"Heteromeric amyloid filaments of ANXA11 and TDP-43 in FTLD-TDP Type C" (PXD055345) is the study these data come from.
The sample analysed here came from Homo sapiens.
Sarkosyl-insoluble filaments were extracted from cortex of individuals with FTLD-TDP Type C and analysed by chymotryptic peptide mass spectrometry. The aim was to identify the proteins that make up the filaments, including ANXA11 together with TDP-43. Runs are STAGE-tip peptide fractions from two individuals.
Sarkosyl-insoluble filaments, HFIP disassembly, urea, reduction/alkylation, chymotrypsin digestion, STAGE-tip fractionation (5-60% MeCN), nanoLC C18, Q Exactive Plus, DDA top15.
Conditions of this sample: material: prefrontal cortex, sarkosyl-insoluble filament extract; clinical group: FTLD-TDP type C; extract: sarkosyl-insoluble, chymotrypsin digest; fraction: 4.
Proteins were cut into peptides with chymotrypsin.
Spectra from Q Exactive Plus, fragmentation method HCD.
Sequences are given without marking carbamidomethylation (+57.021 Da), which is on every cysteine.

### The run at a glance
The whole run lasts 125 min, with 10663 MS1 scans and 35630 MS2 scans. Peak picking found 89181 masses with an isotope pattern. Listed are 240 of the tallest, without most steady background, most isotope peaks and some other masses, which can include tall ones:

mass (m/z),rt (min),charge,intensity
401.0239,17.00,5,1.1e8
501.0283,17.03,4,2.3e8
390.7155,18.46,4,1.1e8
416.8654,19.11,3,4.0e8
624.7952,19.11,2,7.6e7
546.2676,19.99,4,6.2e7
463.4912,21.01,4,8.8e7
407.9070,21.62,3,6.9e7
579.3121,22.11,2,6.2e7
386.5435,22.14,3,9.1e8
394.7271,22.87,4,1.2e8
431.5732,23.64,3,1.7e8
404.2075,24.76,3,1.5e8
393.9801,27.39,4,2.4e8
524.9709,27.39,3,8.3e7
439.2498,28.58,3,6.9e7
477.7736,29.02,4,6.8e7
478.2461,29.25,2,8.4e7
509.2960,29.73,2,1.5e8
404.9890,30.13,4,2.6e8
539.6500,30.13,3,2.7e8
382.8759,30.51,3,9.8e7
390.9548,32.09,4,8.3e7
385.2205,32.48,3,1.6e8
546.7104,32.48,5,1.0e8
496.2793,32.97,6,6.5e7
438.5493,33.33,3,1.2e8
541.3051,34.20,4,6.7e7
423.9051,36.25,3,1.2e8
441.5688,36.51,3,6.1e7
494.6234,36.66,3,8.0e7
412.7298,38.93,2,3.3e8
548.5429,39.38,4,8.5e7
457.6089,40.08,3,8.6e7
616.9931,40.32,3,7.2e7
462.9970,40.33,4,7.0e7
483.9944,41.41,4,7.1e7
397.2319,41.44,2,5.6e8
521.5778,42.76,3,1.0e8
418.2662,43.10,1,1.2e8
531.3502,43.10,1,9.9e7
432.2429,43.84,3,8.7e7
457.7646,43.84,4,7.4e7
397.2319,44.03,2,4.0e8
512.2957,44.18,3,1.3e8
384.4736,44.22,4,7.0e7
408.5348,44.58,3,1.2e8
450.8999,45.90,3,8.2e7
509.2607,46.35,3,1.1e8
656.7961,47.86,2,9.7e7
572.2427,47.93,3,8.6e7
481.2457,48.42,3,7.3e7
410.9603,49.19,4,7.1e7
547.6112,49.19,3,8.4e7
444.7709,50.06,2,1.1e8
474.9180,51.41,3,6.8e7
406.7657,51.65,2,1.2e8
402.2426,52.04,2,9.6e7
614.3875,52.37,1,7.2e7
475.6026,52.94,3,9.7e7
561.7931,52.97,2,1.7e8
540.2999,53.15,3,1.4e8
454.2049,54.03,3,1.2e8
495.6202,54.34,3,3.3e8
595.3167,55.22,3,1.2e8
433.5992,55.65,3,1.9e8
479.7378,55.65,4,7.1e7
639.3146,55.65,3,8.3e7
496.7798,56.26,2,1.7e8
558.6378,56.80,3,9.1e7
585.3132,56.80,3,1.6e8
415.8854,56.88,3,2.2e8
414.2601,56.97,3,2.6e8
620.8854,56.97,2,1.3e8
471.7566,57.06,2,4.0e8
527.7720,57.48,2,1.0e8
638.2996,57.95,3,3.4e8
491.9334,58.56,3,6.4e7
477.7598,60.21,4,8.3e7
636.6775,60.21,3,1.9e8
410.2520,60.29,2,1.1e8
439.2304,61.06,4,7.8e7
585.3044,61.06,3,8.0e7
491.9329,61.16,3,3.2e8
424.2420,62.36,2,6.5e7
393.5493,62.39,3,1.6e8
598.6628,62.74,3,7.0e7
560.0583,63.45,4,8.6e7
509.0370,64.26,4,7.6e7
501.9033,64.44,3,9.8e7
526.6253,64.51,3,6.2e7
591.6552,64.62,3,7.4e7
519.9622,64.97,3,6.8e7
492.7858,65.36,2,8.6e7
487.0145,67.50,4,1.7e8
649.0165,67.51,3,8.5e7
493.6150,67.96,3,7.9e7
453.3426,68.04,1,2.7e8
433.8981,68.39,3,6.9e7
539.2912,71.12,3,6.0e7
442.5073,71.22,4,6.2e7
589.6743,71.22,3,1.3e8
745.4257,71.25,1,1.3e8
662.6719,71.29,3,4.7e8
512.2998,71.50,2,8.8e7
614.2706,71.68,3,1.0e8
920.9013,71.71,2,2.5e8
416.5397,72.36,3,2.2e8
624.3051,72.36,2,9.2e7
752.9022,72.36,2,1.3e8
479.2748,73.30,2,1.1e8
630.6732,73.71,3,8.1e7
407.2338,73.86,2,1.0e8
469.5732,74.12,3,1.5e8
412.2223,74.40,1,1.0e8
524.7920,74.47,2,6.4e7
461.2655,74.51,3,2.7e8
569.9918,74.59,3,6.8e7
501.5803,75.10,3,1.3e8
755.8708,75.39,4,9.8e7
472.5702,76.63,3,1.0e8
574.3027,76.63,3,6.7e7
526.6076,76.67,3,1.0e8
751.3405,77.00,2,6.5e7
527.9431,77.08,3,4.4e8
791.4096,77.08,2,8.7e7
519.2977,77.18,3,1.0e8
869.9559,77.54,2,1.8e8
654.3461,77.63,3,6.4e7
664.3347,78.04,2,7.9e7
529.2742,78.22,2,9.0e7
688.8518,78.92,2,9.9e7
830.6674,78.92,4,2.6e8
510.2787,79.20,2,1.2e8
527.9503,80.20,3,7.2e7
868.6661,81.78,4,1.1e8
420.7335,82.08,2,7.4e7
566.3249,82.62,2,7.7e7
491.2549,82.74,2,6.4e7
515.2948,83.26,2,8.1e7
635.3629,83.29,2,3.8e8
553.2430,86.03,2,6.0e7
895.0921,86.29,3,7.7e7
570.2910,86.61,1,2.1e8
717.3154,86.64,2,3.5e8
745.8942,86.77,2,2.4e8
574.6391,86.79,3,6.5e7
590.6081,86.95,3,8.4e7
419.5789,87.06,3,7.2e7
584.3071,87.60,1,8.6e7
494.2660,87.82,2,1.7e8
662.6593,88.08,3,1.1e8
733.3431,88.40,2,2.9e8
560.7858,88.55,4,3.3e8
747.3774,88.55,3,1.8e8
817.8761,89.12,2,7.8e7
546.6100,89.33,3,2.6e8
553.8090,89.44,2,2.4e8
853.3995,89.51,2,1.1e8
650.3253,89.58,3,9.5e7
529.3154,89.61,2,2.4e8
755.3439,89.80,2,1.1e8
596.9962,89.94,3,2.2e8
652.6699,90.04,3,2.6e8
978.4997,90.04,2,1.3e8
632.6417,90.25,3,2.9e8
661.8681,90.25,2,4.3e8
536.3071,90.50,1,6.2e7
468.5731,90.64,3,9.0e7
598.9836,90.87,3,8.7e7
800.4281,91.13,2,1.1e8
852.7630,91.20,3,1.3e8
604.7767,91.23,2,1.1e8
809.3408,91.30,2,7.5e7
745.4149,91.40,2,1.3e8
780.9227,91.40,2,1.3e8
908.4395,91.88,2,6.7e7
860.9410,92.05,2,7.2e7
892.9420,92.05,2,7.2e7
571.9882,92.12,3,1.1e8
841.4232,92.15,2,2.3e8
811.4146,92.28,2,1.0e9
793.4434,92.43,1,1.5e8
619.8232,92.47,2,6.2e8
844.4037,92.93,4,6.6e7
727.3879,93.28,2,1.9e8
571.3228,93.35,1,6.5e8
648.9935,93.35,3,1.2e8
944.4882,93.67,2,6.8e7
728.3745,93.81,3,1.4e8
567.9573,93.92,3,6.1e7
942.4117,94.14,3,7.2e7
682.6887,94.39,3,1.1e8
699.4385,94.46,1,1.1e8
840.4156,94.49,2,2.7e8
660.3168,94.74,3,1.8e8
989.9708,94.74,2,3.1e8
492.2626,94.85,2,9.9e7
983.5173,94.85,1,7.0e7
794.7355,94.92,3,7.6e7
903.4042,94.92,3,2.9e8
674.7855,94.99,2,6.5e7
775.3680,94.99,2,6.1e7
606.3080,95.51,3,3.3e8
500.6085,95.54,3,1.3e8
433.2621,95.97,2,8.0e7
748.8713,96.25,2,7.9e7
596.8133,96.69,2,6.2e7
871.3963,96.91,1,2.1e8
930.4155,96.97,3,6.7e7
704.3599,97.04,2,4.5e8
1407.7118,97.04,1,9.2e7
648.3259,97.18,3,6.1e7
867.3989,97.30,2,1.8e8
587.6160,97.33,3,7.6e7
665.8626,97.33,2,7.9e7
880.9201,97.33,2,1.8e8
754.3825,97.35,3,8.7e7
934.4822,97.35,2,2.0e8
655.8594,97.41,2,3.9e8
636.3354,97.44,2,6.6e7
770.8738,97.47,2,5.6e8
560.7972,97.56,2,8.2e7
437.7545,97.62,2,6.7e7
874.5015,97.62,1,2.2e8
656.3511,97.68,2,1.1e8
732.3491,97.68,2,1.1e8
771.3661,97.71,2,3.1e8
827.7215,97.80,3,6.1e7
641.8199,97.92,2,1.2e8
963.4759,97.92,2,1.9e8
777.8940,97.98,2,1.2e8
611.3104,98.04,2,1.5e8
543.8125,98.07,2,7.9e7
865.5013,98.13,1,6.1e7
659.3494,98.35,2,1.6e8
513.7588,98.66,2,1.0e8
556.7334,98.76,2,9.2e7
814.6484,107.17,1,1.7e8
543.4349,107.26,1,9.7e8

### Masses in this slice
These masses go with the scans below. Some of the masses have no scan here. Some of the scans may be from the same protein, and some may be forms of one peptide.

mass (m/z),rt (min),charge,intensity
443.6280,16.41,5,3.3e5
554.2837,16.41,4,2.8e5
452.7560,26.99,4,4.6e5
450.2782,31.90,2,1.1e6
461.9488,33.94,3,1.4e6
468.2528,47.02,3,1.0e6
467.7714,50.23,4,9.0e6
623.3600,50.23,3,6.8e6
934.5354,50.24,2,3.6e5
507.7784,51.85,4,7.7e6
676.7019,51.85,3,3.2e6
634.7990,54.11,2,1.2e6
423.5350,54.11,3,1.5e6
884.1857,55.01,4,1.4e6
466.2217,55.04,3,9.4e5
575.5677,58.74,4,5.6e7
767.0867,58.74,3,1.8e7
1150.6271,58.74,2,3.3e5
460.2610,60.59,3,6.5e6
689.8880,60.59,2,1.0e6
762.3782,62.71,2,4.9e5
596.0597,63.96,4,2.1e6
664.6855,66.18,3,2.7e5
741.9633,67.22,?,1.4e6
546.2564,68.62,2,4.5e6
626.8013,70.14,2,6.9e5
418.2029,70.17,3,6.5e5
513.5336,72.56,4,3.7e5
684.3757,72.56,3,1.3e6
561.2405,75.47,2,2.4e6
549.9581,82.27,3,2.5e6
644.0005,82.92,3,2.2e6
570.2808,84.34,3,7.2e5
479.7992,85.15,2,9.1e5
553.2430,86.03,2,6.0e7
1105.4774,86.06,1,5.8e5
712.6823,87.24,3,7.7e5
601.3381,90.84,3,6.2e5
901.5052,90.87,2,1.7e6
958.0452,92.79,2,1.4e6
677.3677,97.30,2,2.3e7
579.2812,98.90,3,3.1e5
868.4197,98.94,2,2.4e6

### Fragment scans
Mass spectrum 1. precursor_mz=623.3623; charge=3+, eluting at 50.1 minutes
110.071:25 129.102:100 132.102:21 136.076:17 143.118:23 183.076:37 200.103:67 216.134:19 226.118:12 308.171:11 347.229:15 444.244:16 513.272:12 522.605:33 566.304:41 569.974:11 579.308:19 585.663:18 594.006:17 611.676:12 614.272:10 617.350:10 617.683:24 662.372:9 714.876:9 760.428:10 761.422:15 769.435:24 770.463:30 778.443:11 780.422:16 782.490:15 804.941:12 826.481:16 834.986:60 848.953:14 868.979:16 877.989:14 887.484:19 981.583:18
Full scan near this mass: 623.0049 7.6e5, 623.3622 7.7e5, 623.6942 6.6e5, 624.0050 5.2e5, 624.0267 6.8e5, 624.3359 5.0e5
Peak assignments: 132.102 -> y1; 347.229 -> y3; 662.372 -> y6; 887.484 -> y8; 444.244 -> y8++; 770.463 -> y14++; 834.986 -> y15++; 200.103 -> b2; 981.583 -> b9; 761.422 -> b14++; 804.941 -> b15++; 868.979 -> b16++; 183.076 -> b2-NH3; 617.350 -> precursor-H2O+++; 617.683 -> precursor-NH3+++; 216.134 -> internal SK; 226.118 -> internal PQ
Proposed sequence: AQEGVIRVKPQVSESKL
Posterior probability: 90%
From: Acyl-coenzyme A thioesterase 8 (ACOT8, O14734)

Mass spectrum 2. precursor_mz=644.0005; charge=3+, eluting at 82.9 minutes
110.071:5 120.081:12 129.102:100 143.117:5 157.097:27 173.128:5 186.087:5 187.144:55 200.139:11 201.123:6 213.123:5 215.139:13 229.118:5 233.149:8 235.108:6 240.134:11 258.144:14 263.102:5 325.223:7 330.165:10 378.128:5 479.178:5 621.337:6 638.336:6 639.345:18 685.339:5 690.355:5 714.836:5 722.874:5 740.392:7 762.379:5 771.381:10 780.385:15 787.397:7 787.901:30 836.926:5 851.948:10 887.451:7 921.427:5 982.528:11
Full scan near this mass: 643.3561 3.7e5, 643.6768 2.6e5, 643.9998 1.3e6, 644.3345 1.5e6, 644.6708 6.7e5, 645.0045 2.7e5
Peak assignments: 233.149 -> y2; 639.345 -> y6; 740.392 -> y7; 982.528 -> y9; 722.874 -> y13++; 780.385 -> y14++; 836.926 -> y15++; 887.451 -> y16++; 157.097 -> b2; 258.144 -> b3; 215.139 -> y2-H2O; 621.337 -> y6-H2O; 771.381 -> y14-H2O++; 240.134 -> b3-H2O; 129.102 -> a2; 173.128 -> internal VT-CO; 201.123 -> internal VT; 229.118 -> internal ID; 235.108 -> internal DF-CO; 263.102 -> internal DF; 330.165 -> internal TID; 378.128 -> internal DFD; 479.178 -> internal DFDT; 110.071 -> immonium H; 120.081 -> immonium F
Proposed sequence: GVTIDFDTVNKTPHTATL
Posterior probability: 90%
From: Glycine--tRNA ligase (GARS1, P41250)

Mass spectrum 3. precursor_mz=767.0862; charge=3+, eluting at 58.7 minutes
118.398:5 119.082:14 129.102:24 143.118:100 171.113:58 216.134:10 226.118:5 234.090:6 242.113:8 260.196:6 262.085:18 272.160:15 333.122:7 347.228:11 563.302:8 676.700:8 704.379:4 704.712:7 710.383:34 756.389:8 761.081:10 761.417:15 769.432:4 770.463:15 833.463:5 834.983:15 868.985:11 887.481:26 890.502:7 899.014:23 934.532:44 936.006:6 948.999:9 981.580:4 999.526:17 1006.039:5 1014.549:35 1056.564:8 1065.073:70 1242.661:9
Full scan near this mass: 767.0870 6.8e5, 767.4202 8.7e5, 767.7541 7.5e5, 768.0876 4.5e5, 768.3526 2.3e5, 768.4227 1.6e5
Compared with scan 1, the neutral mass is about 431.17 Da heavier. Shared peaks include scan 1's y3, y8, y14++ and y15++.
Peak assignments: 260.196 -> y2; 347.228 -> y3; 563.302 -> y5; 887.481 -> y8; 770.463 -> y14++; 834.983 -> y15++; 899.014 -> y16++; 934.532 -> y17++; 1014.549 -> y18++; 676.700 -> y18+++; 1065.073 -> y19++; 710.383 -> y19+++; 171.113 -> b2; 272.160 -> b3; 890.502 -> y16-NH3++; 1006.039 -> y18-NH3++; 1056.564 -> y19-NH3++; 143.118 -> a2; 761.081 -> precursor-H2O+++; 216.134 -> internal SK; 226.118 -> internal PQ; 234.090 -> internal TC-CO; 262.085 -> internal TC; 333.122 -> internal TCA; 761.417 -> precursor-H2O+++ isotope
Proposed sequence: AVTCAQEGVIRVKPQVSESKL
Posterior probability: 99%
From: Acyl-coenzyme A thioesterase 8 (ACOT8, O14734)

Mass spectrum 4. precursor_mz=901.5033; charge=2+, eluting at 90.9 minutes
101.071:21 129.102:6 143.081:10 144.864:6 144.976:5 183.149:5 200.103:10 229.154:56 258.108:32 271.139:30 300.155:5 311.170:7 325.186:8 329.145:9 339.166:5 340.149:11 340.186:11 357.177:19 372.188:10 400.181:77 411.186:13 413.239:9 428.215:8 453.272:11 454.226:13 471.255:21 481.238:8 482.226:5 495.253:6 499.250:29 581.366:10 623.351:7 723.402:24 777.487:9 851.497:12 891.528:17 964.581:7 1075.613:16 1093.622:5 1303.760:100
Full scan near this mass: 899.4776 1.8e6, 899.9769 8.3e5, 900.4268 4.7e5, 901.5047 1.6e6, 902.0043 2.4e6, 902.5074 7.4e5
Peak assignments: 229.154 -> y2; 413.239 -> y4; 723.402 -> y7; 851.497 -> y8; 964.581 -> y9; 1093.622 -> y10; 1303.760 -> y12; 143.081 -> b2; 271.139 -> b3; 400.181 -> b4; 499.250 -> b5; 1075.613 -> y10-H2O; 481.238 -> b5-H2O; 482.226 -> b5-NH3; 372.188 -> a4; 471.255 -> a5; 200.103 -> internal AQ; 258.108 -> internal QE; 311.170 -> internal PVN; 329.145 -> internal AQE; 339.166 -> internal QEV-H2O; 340.186 -> internal PIE; 357.177 -> internal QEV; 428.215 -> internal AQEV; 453.272 -> internal PIEI; 454.226 -> internal QEVP; 495.253 -> internal PVNPS; 581.366 -> internal PIEIK; 101.071 -> immonium Q
Proposed sequence: AAQEVPIEIKPVNPSPL
Posterior probability: 99%
From: Acyl-coenzyme A thioesterase 8 (ACOT8, O14734)

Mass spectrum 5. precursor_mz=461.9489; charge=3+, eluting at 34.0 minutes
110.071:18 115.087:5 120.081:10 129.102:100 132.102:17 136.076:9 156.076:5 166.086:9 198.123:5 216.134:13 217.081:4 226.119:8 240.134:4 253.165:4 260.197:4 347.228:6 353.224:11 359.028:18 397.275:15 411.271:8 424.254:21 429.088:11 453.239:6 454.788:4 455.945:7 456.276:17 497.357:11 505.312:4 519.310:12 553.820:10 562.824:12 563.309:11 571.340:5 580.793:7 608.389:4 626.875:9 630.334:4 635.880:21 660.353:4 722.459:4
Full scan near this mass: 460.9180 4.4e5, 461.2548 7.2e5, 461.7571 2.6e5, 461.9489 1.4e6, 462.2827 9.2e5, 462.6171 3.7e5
Against scan 1, this peptide measures about 484.24 Da lighter. Recurring here: that scan's y1 and y3. Shifted by that mass, divided by the ion's charge: that scan's b14++ to 519.310 (b9++ here), b15++ to 562.824 (b10++ here).
Peak assignments: 132.102 -> y1; 260.197 -> y2; 347.228 -> y3; 563.309 -> y5; 635.880 -> y11++; 424.254 -> y11+++; 497.357 -> b4; 722.459 -> b6; 411.271 -> b7++; 454.788 -> b8++; 519.310 -> b9++; 562.824 -> b10++; 626.875 -> b11++; 253.165 -> b2-NH3; 353.224 -> b6-NH3++; 553.820 -> b10-H2O++; 455.945 -> precursor-H2O+++; 456.276 -> precursor-NH3+++
Proposed sequence: IRVKPQVSESKL
Posterior probability: 99%
From: Acyl-coenzyme A thioesterase 8 (ACOT8, O14734)

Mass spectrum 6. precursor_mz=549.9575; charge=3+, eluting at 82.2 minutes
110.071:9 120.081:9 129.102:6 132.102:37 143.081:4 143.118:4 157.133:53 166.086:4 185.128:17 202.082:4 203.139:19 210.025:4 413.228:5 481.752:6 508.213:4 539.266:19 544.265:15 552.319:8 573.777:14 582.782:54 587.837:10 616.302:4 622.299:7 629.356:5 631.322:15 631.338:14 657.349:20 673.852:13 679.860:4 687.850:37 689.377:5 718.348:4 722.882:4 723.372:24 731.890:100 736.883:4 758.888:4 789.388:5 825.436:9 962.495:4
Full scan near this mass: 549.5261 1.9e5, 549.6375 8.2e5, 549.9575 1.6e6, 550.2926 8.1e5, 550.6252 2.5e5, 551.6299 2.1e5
Peak assignments: 132.102 -> y1; 203.139 -> y2; 413.228 -> b4; 544.265 -> b5; 657.349 -> b6; 825.436 -> b8; 962.495 -> b9; 481.752 -> b9++; 539.266 -> b10++; 582.782 -> b11++; 687.850 -> b13++; 723.372 -> b14++; 758.888 -> b15++; 185.128 -> y2-H2O; 573.777 -> b11-H2O++; 622.299 -> b12-H2O++; 629.356 -> a6; 143.081 -> internal AA; 508.213 -> internal PAHDS; 110.071 -> immonium H
Proposed sequence: RAANMIPAHDSPLAAL
Posterior probability: 99%
From: WD repeat domain phosphoinositide-interacting protein 2 (WIPI2, Q9Y4P8)

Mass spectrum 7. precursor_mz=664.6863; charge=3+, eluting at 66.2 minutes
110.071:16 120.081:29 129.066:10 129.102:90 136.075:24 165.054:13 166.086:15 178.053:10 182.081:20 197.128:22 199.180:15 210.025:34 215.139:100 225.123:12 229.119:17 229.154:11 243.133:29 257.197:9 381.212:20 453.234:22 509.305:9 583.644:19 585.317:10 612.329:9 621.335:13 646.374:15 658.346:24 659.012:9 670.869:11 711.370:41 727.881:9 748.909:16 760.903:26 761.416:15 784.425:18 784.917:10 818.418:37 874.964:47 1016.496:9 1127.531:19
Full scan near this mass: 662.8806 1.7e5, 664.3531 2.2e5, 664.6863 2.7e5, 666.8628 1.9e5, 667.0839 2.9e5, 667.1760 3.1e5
Peak assignments: 182.081 -> y1; 381.212 -> y3; 509.305 -> y4; 711.370 -> y13++; 760.903 -> y14++; 818.418 -> y15++; 874.964 -> y16++; 583.644 -> y16+++; 621.335 -> y17+++; 243.133 -> b2; 225.123 -> b2-H2O; 453.234 -> b4-H2O; 215.139 -> a2; 658.346 -> precursor-H2O+++; 197.128 -> internal VP; 229.119 -> internal LD; 257.197 -> internal KK; 136.075 -> immonium Y
Proposed sequence: EILDVPRSASADDIKKAY with an M+1 precursor
Posterior probability: 90%
From: DnaJ homolog subfamily B member 2 (DNAJB2, P25686)

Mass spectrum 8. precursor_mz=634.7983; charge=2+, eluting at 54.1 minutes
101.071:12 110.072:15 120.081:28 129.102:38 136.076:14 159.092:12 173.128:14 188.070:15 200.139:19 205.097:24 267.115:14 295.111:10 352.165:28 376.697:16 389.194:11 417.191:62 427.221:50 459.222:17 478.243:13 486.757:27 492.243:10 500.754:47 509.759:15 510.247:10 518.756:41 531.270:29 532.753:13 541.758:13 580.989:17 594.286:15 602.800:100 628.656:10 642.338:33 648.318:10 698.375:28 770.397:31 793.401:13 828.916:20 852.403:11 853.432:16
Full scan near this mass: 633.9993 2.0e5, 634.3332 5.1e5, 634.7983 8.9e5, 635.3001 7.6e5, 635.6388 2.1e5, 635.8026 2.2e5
Peak assignments: 205.097 -> y1; 352.165 -> y2; 852.403 -> y6; 417.191 -> b3; 642.338 -> b5; 770.397 -> b6; 459.222 -> b7++; 532.753 -> b8++; 376.697 -> b6-H2O++; 853.432 -> b7-CH4SO; 389.194 -> a3; 602.800 -> precursor-CH4SO++; 648.318 -> internal PKQM(+15.99)F; 101.071 -> immonium Q; 120.081 -> immonium F; 159.092 -> immonium W
Proposed sequence: RMEPKQM(+15.99)FW
Posterior probability: 99%
From: Acyl-coenzyme A thioesterase 8 (ACOT8, O14734)

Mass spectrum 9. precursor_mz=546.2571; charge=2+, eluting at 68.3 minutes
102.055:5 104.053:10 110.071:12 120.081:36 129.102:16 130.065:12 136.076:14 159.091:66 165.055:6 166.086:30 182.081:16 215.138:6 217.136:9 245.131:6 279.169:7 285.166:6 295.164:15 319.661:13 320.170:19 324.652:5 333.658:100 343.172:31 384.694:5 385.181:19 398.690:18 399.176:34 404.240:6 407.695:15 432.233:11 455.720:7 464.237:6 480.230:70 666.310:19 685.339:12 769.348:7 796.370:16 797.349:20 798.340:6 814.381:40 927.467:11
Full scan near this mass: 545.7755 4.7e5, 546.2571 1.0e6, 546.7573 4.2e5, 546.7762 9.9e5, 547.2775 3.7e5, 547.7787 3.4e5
Peak assignments: 182.081 -> y1; 295.164 -> y2; 343.172 -> b3; 480.230 -> b4; 666.310 -> b5; 333.658 -> b5++; 797.349 -> b6; 399.176 -> b6++; 455.720 -> b7++; 324.652 -> b5-H2O++; 217.136 -> internal ML-CO; 245.131 -> internal ML; 104.053 -> immonium M; 110.071 -> immonium H; 136.076 -> immonium Y; 159.091 -> immonium W
Proposed sequence: RADHWMLY
Posterior probability: 99%
From: Acyl-coenzyme A thioesterase 8 (ACOT8, O14734)

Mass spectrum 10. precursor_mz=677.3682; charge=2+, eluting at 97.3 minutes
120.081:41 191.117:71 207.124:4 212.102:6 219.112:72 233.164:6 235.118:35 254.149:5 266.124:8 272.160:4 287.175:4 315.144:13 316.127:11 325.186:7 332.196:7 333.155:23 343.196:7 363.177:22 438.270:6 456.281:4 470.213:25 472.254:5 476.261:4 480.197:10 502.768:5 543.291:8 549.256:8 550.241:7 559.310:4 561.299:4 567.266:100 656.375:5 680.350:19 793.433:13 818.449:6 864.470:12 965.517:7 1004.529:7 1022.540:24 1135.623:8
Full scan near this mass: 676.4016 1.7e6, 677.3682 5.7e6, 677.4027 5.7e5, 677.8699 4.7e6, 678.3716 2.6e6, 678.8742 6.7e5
Peak assignments: 333.155 -> y2; 470.213 -> y3; 567.266 -> y4; 680.350 -> y5; 793.433 -> y6; 864.470 -> y7; 965.517 -> y8; 1022.540 -> y9; 1135.623 -> y10; 219.112 -> b2; 332.196 -> b3; 561.299 -> b6; 315.144 -> y2-H2O; 316.127 -> y2-NH3; 549.256 -> y4-H2O; 550.241 -> y4-NH3; 1004.529 -> y9-H2O; 502.768 -> y9-H2O++; 559.310 -> y10-H2O++; 472.254 -> b5-H2O; 543.291 -> b6-H2O; 656.375 -> b7-H2O; 191.117 -> a2; 207.124 -> internal PH-CO; 235.118 -> internal PH; 254.149 -> internal LGT-H2O; 266.124 -> internal HQ; 272.160 -> internal LGT; 343.196 -> internal LGTA; 363.177 -> internal PHQ; 476.261 -> internal LPHQ; 120.081 -> immonium F
Proposed sequence: AFLGTALLPHQW
Posterior probability: 99%
From: Acyl-coenzyme A thioesterase 8 (ACOT8, O14734)

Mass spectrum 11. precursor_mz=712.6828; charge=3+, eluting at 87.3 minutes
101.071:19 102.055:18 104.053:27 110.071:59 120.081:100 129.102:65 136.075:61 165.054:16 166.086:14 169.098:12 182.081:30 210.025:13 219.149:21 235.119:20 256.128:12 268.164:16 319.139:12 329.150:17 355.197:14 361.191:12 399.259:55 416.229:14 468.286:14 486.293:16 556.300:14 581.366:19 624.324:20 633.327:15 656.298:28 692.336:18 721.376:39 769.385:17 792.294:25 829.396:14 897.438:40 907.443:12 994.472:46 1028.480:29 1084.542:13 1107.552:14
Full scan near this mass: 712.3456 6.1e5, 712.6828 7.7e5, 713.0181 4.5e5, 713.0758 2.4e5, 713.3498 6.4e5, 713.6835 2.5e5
Peak assignments: 166.086 -> y1; 416.229 -> y3; 624.324 -> y5; 721.376 -> y6; 361.191 -> y6++; 907.443 -> y8; 994.472 -> y9; 1107.552 -> y10; 656.298 -> b6; 769.385 -> b7; 897.438 -> b8; 1028.480 -> b9; 169.098 -> internal AP; 556.300 -> internal PAHHL; 101.071 -> immonium Q; 104.053 -> immonium M; 110.071 -> immonium H; 120.081 -> immonium F
Proposed sequence: KNSPNDLQMLSDAPAHHLF with an M+1 precursor
Posterior probability: 99%
From: RNA cytidine acetyltransferase (NAT10, Q9H0A0)

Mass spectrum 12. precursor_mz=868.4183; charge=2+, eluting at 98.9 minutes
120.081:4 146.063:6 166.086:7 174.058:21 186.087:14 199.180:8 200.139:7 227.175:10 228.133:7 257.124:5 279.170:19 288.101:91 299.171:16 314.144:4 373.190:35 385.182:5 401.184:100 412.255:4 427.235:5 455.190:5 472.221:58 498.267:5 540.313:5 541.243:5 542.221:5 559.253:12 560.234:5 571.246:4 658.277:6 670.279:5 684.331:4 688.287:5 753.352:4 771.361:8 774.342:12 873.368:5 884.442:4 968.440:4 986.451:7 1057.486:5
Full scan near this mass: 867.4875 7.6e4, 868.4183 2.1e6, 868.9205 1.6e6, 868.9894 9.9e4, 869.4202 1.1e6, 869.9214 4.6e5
Peak assignments: 166.086 -> y1; 279.170 -> y2; 174.058 -> b1; 288.101 -> b2; 401.184 -> b3; 472.221 -> b4; 559.253 -> b5; 774.342 -> b7; 455.190 -> b4-NH3; 541.243 -> b5-H2O; 542.221 -> b5-NH3; 670.279 -> b6-NH3; 146.063 -> a1; 373.190 -> a3; 186.087 -> internal GQ; 199.180 -> internal LL-CO; 200.139 -> internal NL-CO; 227.175 -> internal LL; 228.133 -> internal NL; 257.124 -> internal AGQ; 299.171 -> internal NLA; 314.144 -> internal GAGQ; 412.255 -> internal GQLL; 120.081 -> immonium F
Proposed sequence: (+42.01)-MNLASQSGEAGAGQLLF
Posterior probability: 99%
From: WD repeat domain phosphoinositide-interacting protein 2 (WIPI2, Q9Y4P8)

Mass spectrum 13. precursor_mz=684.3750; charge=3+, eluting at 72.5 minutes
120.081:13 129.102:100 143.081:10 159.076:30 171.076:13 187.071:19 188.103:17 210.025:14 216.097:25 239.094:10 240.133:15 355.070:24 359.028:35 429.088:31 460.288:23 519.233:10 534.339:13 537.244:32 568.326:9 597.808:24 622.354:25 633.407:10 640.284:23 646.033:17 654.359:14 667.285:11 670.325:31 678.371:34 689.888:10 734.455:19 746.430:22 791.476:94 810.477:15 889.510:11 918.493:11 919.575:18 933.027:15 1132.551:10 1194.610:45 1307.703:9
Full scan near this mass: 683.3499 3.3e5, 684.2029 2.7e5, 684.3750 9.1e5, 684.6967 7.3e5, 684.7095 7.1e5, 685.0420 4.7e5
Peak assignments: 534.339 -> y4; 633.407 -> y5; 734.455 -> y6; 791.476 -> y7; 919.575 -> y8; 460.288 -> y8++; 568.326 -> y10++; 689.888 -> y13++; 746.430 -> y14++; 810.477 -> y15++; 889.510 -> y17++; 933.027 -> y18++; 622.354 -> y18+++; 646.033 -> y19+++; 187.071 -> b2; 1132.551 -> b12; 159.076 -> a2; 678.371 -> precursor-H2O+++; 216.097 -> internal ASG; 120.081 -> immonium F
Proposed sequence: DASGTKLATASEKGTVIRVF
Posterior probability: 99%
From: WD repeat domain phosphoinositide-interacting protein 2 (WIPI2, Q9Y4P8)

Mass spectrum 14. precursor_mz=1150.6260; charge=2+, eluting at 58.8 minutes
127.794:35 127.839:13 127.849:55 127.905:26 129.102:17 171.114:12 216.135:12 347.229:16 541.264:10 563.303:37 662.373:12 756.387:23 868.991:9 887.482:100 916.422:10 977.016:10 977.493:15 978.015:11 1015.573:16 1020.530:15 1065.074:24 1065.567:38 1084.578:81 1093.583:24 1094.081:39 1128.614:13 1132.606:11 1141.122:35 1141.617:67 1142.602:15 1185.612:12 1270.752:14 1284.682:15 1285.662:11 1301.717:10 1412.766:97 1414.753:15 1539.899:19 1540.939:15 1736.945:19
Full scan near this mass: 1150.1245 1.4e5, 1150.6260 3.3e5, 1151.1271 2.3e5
Peak assignments: 347.229 -> y3; 563.303 -> y5; 662.373 -> y6; 887.482 -> y8; 1015.573 -> y9; 1270.752 -> y11; 1065.074 -> y19++; 171.114 -> b2; 916.422 -> b9; 1185.612 -> b11; 1284.682 -> b12; 1412.766 -> b13; 1736.945 -> b16; 977.016 -> b18++; 1020.530 -> b19++; 1084.578 -> b20++; 1141.122 -> precursor-H2O++; 1141.617 -> precursor-NH3++; 216.135 -> internal SK; 541.264 -> internal PQVSE; 1065.567 -> y19++ isotope
Proposed sequence: AVTCAQEGVIRVKPQVSESKL with an M+1 precursor
Posterior probability: 99%
From: Acyl-coenzyme A thioesterase 8 (ACOT8, O14734)

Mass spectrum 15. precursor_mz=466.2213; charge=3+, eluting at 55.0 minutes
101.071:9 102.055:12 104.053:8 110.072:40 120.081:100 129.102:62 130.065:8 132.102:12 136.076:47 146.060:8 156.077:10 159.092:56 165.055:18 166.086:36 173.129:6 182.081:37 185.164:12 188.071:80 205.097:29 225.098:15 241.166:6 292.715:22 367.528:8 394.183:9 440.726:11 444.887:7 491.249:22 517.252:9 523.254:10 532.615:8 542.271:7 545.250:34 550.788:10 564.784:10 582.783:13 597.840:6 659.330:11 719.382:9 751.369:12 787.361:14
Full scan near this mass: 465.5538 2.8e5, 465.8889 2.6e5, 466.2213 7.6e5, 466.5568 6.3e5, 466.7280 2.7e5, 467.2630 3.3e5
Relative to scan 8, this peptide measures about 128.06 Da heavier. The peaks in common include scan 8's y1. Shifted by that mass, divided by the ion's charge: that scan's b3 to 545.250 (b4 here), b7++ to 523.254 (b8++ here).
Peak assignments: 205.097 -> y1; 545.250 -> b4; 523.254 -> b8++; 440.726 -> b7-H2O++; 101.071 -> a1; 517.252 -> a4; 444.887 -> precursor-CH4SO+++; 102.055 -> immonium E; 104.053 -> immonium M; 120.081 -> immonium F; 159.092 -> immonium W
Proposed sequence: QRMEPKQM(+15.99)FW
Posterior probability: 85%
From: Acyl-coenzyme A thioesterase 8 (ACOT8, O14734)

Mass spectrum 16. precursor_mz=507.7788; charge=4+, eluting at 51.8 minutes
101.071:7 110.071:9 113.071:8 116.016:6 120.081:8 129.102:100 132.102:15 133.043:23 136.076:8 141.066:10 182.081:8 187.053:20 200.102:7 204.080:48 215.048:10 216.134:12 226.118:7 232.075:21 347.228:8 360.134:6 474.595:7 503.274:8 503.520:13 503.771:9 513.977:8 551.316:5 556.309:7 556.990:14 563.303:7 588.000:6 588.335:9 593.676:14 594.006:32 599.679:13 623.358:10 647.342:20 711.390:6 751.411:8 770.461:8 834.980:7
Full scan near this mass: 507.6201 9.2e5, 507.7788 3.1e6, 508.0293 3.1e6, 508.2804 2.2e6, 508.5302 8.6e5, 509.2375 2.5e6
Against scan 1, this peptide measures about 160.02 Da heavier. The peaks in common include scan 1's y1, y3, y14++ and y15++.
Peak assignments: 132.102 -> y1; 347.228 -> y3; 563.303 -> y5; 770.461 -> y14++; 513.977 -> y14+++; 834.980 -> y15++; 556.990 -> y15+++; 599.679 -> y16+++; 623.358 -> y17+++; 232.075 -> b2; 360.134 -> b3; 133.043 -> a1; 204.080 -> a2; 503.274 -> precursor-H2O++++; 503.520 -> precursor-NH3++++; 101.071 -> immonium Q; 503.771 -> precursor-NH3++++ isotope
Proposed sequence: CAQEGVIRVKPQVSESKL
Posterior probability: 90%
From: Acyl-coenzyme A thioesterase 8 (ACOT8, O14734)

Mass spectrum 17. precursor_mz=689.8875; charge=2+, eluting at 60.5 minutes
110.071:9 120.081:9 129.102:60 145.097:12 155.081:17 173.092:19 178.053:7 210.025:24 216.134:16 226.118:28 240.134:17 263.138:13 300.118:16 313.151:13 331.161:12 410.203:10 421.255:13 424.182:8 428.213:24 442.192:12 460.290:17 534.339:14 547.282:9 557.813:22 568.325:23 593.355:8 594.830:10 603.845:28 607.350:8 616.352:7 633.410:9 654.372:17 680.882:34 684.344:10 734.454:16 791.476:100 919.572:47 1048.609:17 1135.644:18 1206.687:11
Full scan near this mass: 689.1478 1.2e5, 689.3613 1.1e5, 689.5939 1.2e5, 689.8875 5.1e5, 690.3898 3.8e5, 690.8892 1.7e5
Against scan 13, this peptide measures about 672.34 Da lighter. The peaks in common include scan 13's y4, y5, y6, y7, y8, y8++ and y10++.
Peak assignments: 421.255 -> y3; 534.339 -> y4; 633.410 -> y5; 734.454 -> y6; 791.476 -> y7; 919.572 -> y8; 460.290 -> y8++; 1048.609 -> y9; 1135.644 -> y10; 568.325 -> y10++; 1206.687 -> y11; 603.845 -> y11++; 654.372 -> y12++; 173.092 -> b2; 331.161 -> b4; 557.813 -> b11++; 607.350 -> b12++; 155.081 -> b2-H2O; 226.118 -> b3-H2O; 313.151 -> b4-H2O; 442.192 -> b5-H2O; 145.097 -> a2; 216.134 -> a3; 680.882 -> precursor-H2O++; 120.081 -> immonium F
Proposed sequence: ATASEKGTVIRVF
Posterior probability: 99%
From: WD repeat domain phosphoinositide-interacting protein 2 (WIPI2, Q9Y4P8)

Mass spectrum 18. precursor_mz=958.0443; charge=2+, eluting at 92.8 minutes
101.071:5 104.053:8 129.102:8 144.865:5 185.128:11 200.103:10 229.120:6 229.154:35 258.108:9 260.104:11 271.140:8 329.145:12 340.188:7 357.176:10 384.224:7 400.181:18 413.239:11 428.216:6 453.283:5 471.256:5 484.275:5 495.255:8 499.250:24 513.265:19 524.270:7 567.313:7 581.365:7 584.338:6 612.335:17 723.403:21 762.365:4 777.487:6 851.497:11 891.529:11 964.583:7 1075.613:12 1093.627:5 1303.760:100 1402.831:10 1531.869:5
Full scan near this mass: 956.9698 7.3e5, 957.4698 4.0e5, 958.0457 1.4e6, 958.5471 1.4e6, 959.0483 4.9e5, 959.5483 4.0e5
Relative to scan 4, this peptide measures about 113.08 Da heavier. Shared peaks include scan 4's y2, y4, y7, y8, y9, y10 and y12. Shifted by that mass: that scan's b3 to 384.224 (b4 here), b4 to 513.265 (b5 here), b5 to 612.335 (b6 here).
Peak assignments: 229.154 -> y2; 413.239 -> y4; 723.403 -> y7; 851.497 -> y8; 964.583 -> y9; 1093.627 -> y10; 1303.760 -> y12; 1402.831 -> y13; 1531.869 -> y14; 185.128 -> b2; 384.224 -> b4; 513.265 -> b5; 612.335 -> b6; 1075.613 -> y10-H2O; 495.255 -> b5-H2O; 584.338 -> a6; 200.103 -> internal AQ; 229.120 -> internal EV; 258.108 -> internal QE; 271.140 -> internal AAQ; 329.145 -> internal AQE; 340.188 -> internal PIE; 357.176 -> internal QEV; 400.181 -> internal AAQE; 428.216 -> internal AQEV; 581.365 -> internal PIEIK; 101.071 -> immonium Q
Proposed sequence: IAAQEVPIEIKPVNPSPL
Posterior probability: 99%
From: Acyl-coenzyme A thioesterase 8 (ACOT8, O14734)

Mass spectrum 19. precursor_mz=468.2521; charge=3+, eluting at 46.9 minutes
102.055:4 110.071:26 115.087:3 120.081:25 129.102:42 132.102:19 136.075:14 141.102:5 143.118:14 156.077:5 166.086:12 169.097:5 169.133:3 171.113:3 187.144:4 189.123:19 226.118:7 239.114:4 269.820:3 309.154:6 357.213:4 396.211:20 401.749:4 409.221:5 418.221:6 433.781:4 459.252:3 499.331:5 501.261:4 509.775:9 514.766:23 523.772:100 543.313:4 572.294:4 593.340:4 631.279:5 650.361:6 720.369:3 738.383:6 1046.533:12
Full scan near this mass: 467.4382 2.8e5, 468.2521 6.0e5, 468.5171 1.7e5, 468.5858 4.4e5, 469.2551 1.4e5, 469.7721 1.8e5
Peak assignments: 132.102 -> y1; 189.123 -> y2; 357.213 -> y4; 239.114 -> b2; 738.383 -> b6; 418.221 -> b7++; 1046.533 -> b9; 523.772 -> b9++; 572.294 -> b10++; 171.113 -> y2-H2O; 720.369 -> b6-H2O; 409.221 -> b7-H2O++; 514.766 -> b9-H2O++; 141.102 -> internal PA-CO; 169.097 -> internal PA; 226.118 -> internal PAG; 309.154 -> internal PPN; 102.055 -> immonium E; 110.071 -> immonium H
Proposed sequence: HTIRETPPNPAGL
Posterior probability: 99%
From: WD repeat domain phosphoinositide-interacting protein 2 (WIPI2, Q9Y4P8)

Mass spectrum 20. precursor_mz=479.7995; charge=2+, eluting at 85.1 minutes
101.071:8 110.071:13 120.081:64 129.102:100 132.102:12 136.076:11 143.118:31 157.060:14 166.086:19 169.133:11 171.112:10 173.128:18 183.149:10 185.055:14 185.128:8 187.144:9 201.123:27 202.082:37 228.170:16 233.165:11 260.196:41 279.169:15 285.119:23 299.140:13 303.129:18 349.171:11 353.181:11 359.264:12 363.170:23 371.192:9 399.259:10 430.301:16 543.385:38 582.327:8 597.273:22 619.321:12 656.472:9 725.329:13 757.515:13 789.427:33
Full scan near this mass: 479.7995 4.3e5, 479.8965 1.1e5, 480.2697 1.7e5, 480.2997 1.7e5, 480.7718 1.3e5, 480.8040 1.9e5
Peak assignments: 132.102 -> y1; 260.196 -> y2; 359.264 -> y3; 430.301 -> y4; 543.385 -> y5; 656.472 -> y6; 757.515 -> y7; 202.082 -> b2; 303.129 -> b3; 185.055 -> b2-NH3; 285.119 -> b3-H2O; 582.327 -> b6-H2O; 399.259 -> internal TILA
Proposed sequence: SNTILAVKL
Posterior probability: 99%
From: WD repeat domain phosphoinositide-interacting protein 2 (WIPI2, Q9Y4P8)

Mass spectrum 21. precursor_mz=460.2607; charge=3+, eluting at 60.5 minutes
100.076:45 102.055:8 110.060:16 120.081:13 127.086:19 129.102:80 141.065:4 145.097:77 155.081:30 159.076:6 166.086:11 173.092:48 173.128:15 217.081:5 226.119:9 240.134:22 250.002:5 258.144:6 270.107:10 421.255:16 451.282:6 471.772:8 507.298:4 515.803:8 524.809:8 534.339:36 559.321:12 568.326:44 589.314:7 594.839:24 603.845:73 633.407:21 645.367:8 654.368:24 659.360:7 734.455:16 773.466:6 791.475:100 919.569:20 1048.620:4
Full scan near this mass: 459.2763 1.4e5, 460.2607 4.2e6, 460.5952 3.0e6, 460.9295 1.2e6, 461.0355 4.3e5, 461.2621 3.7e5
The same neutral mass as scan 17, in a different charge state and at about the same time. The peaks in common include scan 17's y5, y6, y7, y8, y9, y10++, y11++ and y12++.
Peak assignments: 166.086 -> y1; 421.255 -> y3; 534.339 -> y4; 633.407 -> y5; 734.455 -> y6; 791.475 -> y7; 919.569 -> y8; 1048.620 -> y9; 524.809 -> y9++; 568.326 -> y10++; 603.845 -> y11++; 654.368 -> y12++; 173.092 -> b2; 773.466 -> y7-H2O; 451.282 -> y8-H2O++; 515.803 -> y9-H2O++; 559.321 -> y10-H2O++; 594.839 -> y11-H2O++; 645.367 -> y12-H2O++; 155.081 -> b2-H2O; 226.119 -> b3-H2O; 145.097 -> a2; 141.065 -> internal AS-H2O; 159.076 -> internal AS; 217.081 -> internal SE; 240.134 -> internal EK-H2O; 258.144 -> internal EK; 102.055 -> immonium E; 120.081 -> immonium F
Proposed sequence: ATASEKGTVIRVF
Posterior probability: 99%
From: WD repeat domain phosphoinositide-interacting protein 2 (WIPI2, Q9Y4P8)

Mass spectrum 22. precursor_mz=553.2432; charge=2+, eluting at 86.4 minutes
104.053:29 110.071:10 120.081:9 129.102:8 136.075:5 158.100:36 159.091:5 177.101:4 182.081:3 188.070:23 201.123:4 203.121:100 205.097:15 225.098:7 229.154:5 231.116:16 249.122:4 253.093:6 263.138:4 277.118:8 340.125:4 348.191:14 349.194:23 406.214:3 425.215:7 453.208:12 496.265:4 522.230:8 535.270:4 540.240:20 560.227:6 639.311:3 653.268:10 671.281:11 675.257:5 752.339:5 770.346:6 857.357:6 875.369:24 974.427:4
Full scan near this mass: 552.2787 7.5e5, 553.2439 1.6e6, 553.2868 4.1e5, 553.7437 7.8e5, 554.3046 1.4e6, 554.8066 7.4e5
Peak assignments: 205.097 -> y1; 560.227 -> y4; 675.257 -> y5; 875.369 -> y7; 231.116 -> b2; 770.346 -> b7; 857.357 -> y7-H2O; 752.339 -> b7-H2O; 203.121 -> a2; 201.123 -> internal SL; 225.098 -> internal HS; 253.093 -> internal DH; 340.125 -> internal DHS; 453.208 -> internal SLDH; 104.053 -> immonium M; 110.071 -> immonium H; 159.091 -> immonium W
Proposed sequence: MVSLDHSMW
Posterior probability: 99%
From: Acyl-coenzyme A thioesterase 8 (ACOT8, O14734)

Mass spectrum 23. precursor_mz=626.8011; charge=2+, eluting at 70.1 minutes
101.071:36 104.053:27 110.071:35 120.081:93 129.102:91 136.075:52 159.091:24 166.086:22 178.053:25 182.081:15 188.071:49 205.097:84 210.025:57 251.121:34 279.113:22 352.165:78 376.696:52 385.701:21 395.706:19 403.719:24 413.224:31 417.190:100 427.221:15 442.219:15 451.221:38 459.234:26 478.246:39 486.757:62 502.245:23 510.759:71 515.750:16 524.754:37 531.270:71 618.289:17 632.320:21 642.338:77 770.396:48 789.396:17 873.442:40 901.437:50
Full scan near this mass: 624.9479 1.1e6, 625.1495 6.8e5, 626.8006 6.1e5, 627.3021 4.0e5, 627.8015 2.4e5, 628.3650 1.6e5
Compared with scan 8, the neutral mass is about 15.99 Da lighter. Recurring here: scan 8's b3, b5, b6, y1 and y2. Shifted by that mass, divided by the ion's charge: that scan's b7++ to 451.221, b8++ to 524.754.
Peak assignments: 205.097 -> y1; 352.165 -> y2; 417.190 -> b3; 642.338 -> b5; 770.396 -> b6; 385.701 -> b6++; 901.437 -> b7; 451.221 -> b7++; 524.754 -> b8++; 376.696 -> b6-H2O++; 442.219 -> b7-H2O++; 515.750 -> b8-H2O++; 873.442 -> a7; 618.289 -> precursor-NH3++; 251.121 -> internal MF-CO; 279.113 -> internal MF; 632.320 -> internal PKQMF; 101.071 -> immonium Q; 104.053 -> immonium M; 120.081 -> immonium F; 159.091 -> immonium W
Proposed sequence: RMEPKQMFW
Posterior probability: 99%
From: Acyl-coenzyme A thioesterase 8 (ACOT8, O14734)

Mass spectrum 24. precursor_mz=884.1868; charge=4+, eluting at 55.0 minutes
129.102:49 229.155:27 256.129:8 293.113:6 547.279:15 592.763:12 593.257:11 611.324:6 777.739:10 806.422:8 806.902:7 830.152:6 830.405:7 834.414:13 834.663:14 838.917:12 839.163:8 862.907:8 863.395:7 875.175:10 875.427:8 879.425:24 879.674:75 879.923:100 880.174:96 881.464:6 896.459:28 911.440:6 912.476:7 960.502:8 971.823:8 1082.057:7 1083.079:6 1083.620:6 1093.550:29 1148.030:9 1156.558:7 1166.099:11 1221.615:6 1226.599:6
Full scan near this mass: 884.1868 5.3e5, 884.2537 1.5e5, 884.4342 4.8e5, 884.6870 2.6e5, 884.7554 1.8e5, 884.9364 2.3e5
Peak assignments: none
Proposed sequence: not identified

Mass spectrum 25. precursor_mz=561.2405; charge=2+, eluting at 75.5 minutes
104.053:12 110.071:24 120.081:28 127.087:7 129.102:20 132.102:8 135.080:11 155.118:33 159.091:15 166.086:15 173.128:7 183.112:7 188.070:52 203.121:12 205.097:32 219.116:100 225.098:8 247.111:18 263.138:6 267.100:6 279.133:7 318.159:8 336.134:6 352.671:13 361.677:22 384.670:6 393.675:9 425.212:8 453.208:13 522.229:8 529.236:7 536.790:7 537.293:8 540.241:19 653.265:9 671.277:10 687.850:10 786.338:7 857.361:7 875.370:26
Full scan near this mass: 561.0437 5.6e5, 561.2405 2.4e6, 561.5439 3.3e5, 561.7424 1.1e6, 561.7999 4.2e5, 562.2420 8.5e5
Against scan 22, this peptide measures about 15.99 Da heavier. The peaks in common include scan 22's y1 and y7. Shifted by that mass: scan 22's b2 to 247.111, b7 to 786.338.
Peak assignments: 205.097 -> y1; 336.134 -> y2; 875.370 -> y7; 247.111 -> b2; 786.338 -> b7; 393.675 -> b7++; 857.361 -> y7-H2O; 183.112 -> b2-CH4SO; 384.670 -> b7-H2O++; 219.116 -> a2; 225.098 -> internal HS; 453.208 -> internal SLDH; 104.053 -> immonium M; 110.071 -> immonium H; 159.091 -> immonium W
Proposed sequence: M(+15.99)VSLDHSMW
Posterior probability: 90%
From: Acyl-coenzyme A thioesterase 8 (ACOT8, O14734)

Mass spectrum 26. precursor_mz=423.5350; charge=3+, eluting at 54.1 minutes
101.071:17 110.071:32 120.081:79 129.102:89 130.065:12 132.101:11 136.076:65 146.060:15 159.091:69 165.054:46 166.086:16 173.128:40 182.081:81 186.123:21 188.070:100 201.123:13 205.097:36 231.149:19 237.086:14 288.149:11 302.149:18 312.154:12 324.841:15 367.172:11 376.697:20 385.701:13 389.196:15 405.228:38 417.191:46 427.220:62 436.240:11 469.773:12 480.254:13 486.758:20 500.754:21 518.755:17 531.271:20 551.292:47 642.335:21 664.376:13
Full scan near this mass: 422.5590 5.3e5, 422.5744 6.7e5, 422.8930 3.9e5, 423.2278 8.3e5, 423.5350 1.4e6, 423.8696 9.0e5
Same neutral mass as scan 8, at another charge and at about the same time. Shared peaks include that scan's b3, b5 and y1.
Peak assignments: 205.097 -> y1; 288.149 -> b2; 417.191 -> b3; 642.335 -> b5; 385.701 -> b6++; 376.697 -> b6-H2O++; 389.196 -> a3; 101.071 -> immonium Q; 120.081 -> immonium F; 159.091 -> immonium W
Proposed sequence: RMEPKQM(+15.99)FW
Posterior probability: 95%
From: Acyl-coenzyme A thioesterase 8 (ACOT8, O14734)

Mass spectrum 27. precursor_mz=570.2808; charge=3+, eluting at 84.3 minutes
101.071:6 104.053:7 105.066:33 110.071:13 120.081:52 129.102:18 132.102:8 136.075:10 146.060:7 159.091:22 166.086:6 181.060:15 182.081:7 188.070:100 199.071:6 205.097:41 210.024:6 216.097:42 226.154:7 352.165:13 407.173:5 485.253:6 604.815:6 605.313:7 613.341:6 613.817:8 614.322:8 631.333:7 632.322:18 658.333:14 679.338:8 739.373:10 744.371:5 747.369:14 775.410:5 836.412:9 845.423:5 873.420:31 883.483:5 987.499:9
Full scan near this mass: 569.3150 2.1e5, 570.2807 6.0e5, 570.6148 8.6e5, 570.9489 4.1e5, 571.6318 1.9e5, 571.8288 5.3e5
Relative to scan 23, this peptide measures about 456.23 Da heavier. Recurring here: scan 23's y1 and y2. Shifted by that mass, divided by the ion's charge: that scan's b3 to 873.420 (b7 here), b6++ to 613.817 (b10++ here), b7++ to 679.338 (b11++ here).
Peak assignments: 205.097 -> y1; 352.165 -> y2; 836.412 -> y6; 747.369 -> y11++; 216.097 -> b2; 613.341 -> b5; 744.371 -> b6; 873.420 -> b7; 613.817 -> b10++; 679.338 -> b11++; 199.071 -> b2-NH3; 604.815 -> b10-H2O++; 605.313 -> b10-NH3++; 845.423 -> a7; 226.154 -> internal PK; 407.173 -> internal QMF; 485.253 -> internal PKQM; 632.322 -> internal PKQMF; 101.071 -> immonium Q; 104.053 -> immonium M; 120.081 -> immonium F; 159.091 -> immonium W; 614.322 -> b10++ isotope
Proposed sequence: SQLQRMEPKQMFW
Posterior probability: 99%
From: Acyl-coenzyme A thioesterase 8 (ACOT8, O14734)

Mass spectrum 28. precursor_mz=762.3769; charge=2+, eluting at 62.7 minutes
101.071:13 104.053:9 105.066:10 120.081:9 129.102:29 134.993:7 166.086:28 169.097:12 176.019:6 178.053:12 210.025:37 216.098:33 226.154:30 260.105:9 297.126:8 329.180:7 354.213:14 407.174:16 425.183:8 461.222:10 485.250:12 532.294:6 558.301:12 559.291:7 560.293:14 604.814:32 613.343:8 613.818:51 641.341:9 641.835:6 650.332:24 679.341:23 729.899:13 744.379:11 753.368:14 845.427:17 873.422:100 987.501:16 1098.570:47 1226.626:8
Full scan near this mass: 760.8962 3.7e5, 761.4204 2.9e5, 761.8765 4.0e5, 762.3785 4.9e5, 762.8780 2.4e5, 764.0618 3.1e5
Peak assignments: 166.086 -> y1; 297.126 -> y2; 425.183 -> y3; 650.332 -> y5; 216.098 -> b2; 329.180 -> b3; 613.343 -> b5; 744.379 -> b6; 873.422 -> b7; 1098.570 -> b9; 1226.626 -> b10; 613.818 -> b10++; 679.341 -> b11++; 407.174 -> y3-H2O; 604.814 -> b10-H2O++; 845.427 -> a7; 753.368 -> precursor-NH3++; 226.154 -> internal PK; 260.105 -> internal QM; 354.213 -> internal PKQ; 485.250 -> internal PKQM; 101.071 -> immonium Q; 104.053 -> immonium M; 120.081 -> immonium F
Proposed sequence: SQLQRMEPKQMF with an M+1 precursor
Posterior probability: 99%
From: Acyl-coenzyme A thioesterase 8 (ACOT8, O14734)

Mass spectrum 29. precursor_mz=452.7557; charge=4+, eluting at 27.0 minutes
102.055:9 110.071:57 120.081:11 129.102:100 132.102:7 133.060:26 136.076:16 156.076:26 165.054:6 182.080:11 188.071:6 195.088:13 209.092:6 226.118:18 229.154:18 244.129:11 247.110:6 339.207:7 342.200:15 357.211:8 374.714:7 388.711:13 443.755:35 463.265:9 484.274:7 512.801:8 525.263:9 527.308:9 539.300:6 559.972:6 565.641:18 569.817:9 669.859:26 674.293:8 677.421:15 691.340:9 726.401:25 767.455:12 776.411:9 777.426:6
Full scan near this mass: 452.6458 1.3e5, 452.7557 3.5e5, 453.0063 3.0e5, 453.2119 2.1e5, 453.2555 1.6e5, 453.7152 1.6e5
Peak assignments: 156.076 -> y1; 463.265 -> y7++; 512.801 -> y8++; 342.200 -> y8+++; 569.817 -> y9++; 669.859 -> y11++; 726.401 -> y12++; 527.308 -> y13+++; 565.641 -> y14+++; 357.211 -> b3; 339.207 -> b3-H2O; 102.055 -> immonium E; 110.071 -> immonium H
Proposed sequence: IDKIAENVEEVKRKH
Posterior probability: 99%
From: Syntaxin-1A (STX1A, Q16623)

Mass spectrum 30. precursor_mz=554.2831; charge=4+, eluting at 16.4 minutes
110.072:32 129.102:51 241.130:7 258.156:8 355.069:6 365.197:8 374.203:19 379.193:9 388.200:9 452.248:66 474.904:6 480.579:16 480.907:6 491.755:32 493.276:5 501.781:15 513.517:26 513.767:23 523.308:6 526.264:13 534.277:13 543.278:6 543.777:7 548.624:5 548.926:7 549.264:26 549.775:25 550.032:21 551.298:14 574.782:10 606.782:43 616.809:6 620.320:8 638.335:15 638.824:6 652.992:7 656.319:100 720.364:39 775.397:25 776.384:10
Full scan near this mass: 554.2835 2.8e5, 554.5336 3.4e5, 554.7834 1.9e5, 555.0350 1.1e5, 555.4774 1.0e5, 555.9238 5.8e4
Peak assignments: 491.755 -> y9++; 549.264 -> y10++; 606.782 -> y11++; 656.319 -> y12++; 720.364 -> y13++; 480.579 -> y13+++; 526.264 -> y14+++; 652.992 -> y18+++; 258.156 -> b2; 551.298 -> b5; 638.335 -> b6; 775.397 -> b7; 388.200 -> b7++; 452.248 -> b8++; 501.781 -> b9++; 616.809 -> b11++; 241.130 -> b2-NH3; 534.277 -> b5-NH3; 620.320 -> b6-H2O; 379.193 -> b7-H2O++; 493.276 -> b9-NH3++; 523.308 -> a5; 549.775 -> precursor-H2O++++; 550.032 -> precursor-NH3++++; 110.072 -> immonium H
Proposed sequence: TRHGVSHKVDDSSGSIGRRY
Posterior probability: 90%
From: Glycine--tRNA ligase (GARS1, P41250)

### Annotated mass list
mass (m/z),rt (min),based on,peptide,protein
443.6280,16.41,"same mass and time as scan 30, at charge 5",TRHGVSHKVDDSSGSIGRRY,GARS1
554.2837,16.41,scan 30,TRHGVSHKVDDSSGSIGRRY,GARS1
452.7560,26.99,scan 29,IDKIAENVEEVKRKH,STX1A
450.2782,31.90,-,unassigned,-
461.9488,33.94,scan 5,IRVKPQVSESKL,ACOT8
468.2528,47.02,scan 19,HTIRETPPNPAGL,WIPI2
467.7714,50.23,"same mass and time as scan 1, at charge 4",AQEGVIRVKPQVSESKL,ACOT8
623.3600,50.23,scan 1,AQEGVIRVKPQVSESKL,ACOT8
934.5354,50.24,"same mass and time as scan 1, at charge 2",AQEGVIRVKPQVSESKL,ACOT8
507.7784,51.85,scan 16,CAQEGVIRVKPQVSESKL,ACOT8
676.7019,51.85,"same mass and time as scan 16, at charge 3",CAQEGVIRVKPQVSESKL,ACOT8
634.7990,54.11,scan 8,RMEPKQM(+15.99)FW,ACOT8
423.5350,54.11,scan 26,RMEPKQM(+15.99)FW,ACOT8
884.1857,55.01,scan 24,unassigned,-
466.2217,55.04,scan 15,QRMEPKQM(+15.99)FW,ACOT8
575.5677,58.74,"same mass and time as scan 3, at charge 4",AVTCAQEGVIRVKPQVSESKL,ACOT8
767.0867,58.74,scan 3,AVTCAQEGVIRVKPQVSESKL,ACOT8
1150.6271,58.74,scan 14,AVTCAQEGVIRVKPQVSESKL with an M+1 precursor,ACOT8
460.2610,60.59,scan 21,ATASEKGTVIRVF,WIPI2
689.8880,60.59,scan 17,ATASEKGTVIRVF,WIPI2
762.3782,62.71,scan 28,SQLQRMEPKQMF with an M+1 precursor,ACOT8
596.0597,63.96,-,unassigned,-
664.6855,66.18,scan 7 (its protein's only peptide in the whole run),EILDVPRSASADDIKKAY with an M+1 precursor,DNAJB2 (rests on one peptide)
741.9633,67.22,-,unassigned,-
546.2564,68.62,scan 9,RADHWMLY,ACOT8
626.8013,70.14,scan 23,RMEPKQMFW,ACOT8
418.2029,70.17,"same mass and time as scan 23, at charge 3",RMEPKQMFW,ACOT8
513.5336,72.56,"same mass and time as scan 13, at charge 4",DASGTKLATASEKGTVIRVF,WIPI2
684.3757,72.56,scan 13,DASGTKLATASEKGTVIRVF,WIPI2
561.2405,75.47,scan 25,M(+15.99)VSLDHSMW,ACOT8
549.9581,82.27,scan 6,RAANMIPAHDSPLAAL,WIPI2
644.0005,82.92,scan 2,GVTIDFDTVNKTPHTATL,GARS1
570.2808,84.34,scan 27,SQLQRMEPKQMFW,ACOT8
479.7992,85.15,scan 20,SNTILAVKL,WIPI2
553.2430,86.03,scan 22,MVSLDHSMW,ACOT8
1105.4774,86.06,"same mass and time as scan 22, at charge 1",MVSLDHSMW,ACOT8
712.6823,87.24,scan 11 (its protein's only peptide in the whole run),KNSPNDLQMLSDAPAHHLF with an M+1 precursor,NAT10 (rests on one peptide)
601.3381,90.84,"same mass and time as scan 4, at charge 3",AAQEVPIEIKPVNPSPL,ACOT8
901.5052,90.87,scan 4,AAQEVPIEIKPVNPSPL,ACOT8
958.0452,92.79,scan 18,IAAQEVPIEIKPVNPSPL,ACOT8
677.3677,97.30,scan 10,AFLGTALLPHQW,ACOT8
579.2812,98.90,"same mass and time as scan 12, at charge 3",(+42.01)-MNLASQSGEAGAGQLLF,WIPI2
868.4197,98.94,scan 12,(+42.01)-MNLASQSGEAGAGQLLF,WIPI2

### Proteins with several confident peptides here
- Scans 1, 3, 4, 5, 8, 9, 10, 14, 15, 16, 18, 22, 23, 25, 26, 27 and 28: 13 peptides of Acyl-coenzyme A thioesterase 8 (ACOT8, O14734). These scans cover residues 178-208, 234-245, 252-260, 266-273 and 299-319 of its 319 residues.
- Scans 2 and 30: 2 peptides of Glycine--tRNA ligase (GARS1, P41250). These scans cover residues 639-658 and 669-686 of its 739 residues.
- Scans 6, 12, 13, 17, 19, 20 and 21: 6 peptides of WD repeat domain phosphoinositide-interacting protein 2 (WIPI2, Q9Y4P8). These scans cover residues 1-17, 116-124, 149-161, 193-208 and 211-230 of its 454 residues.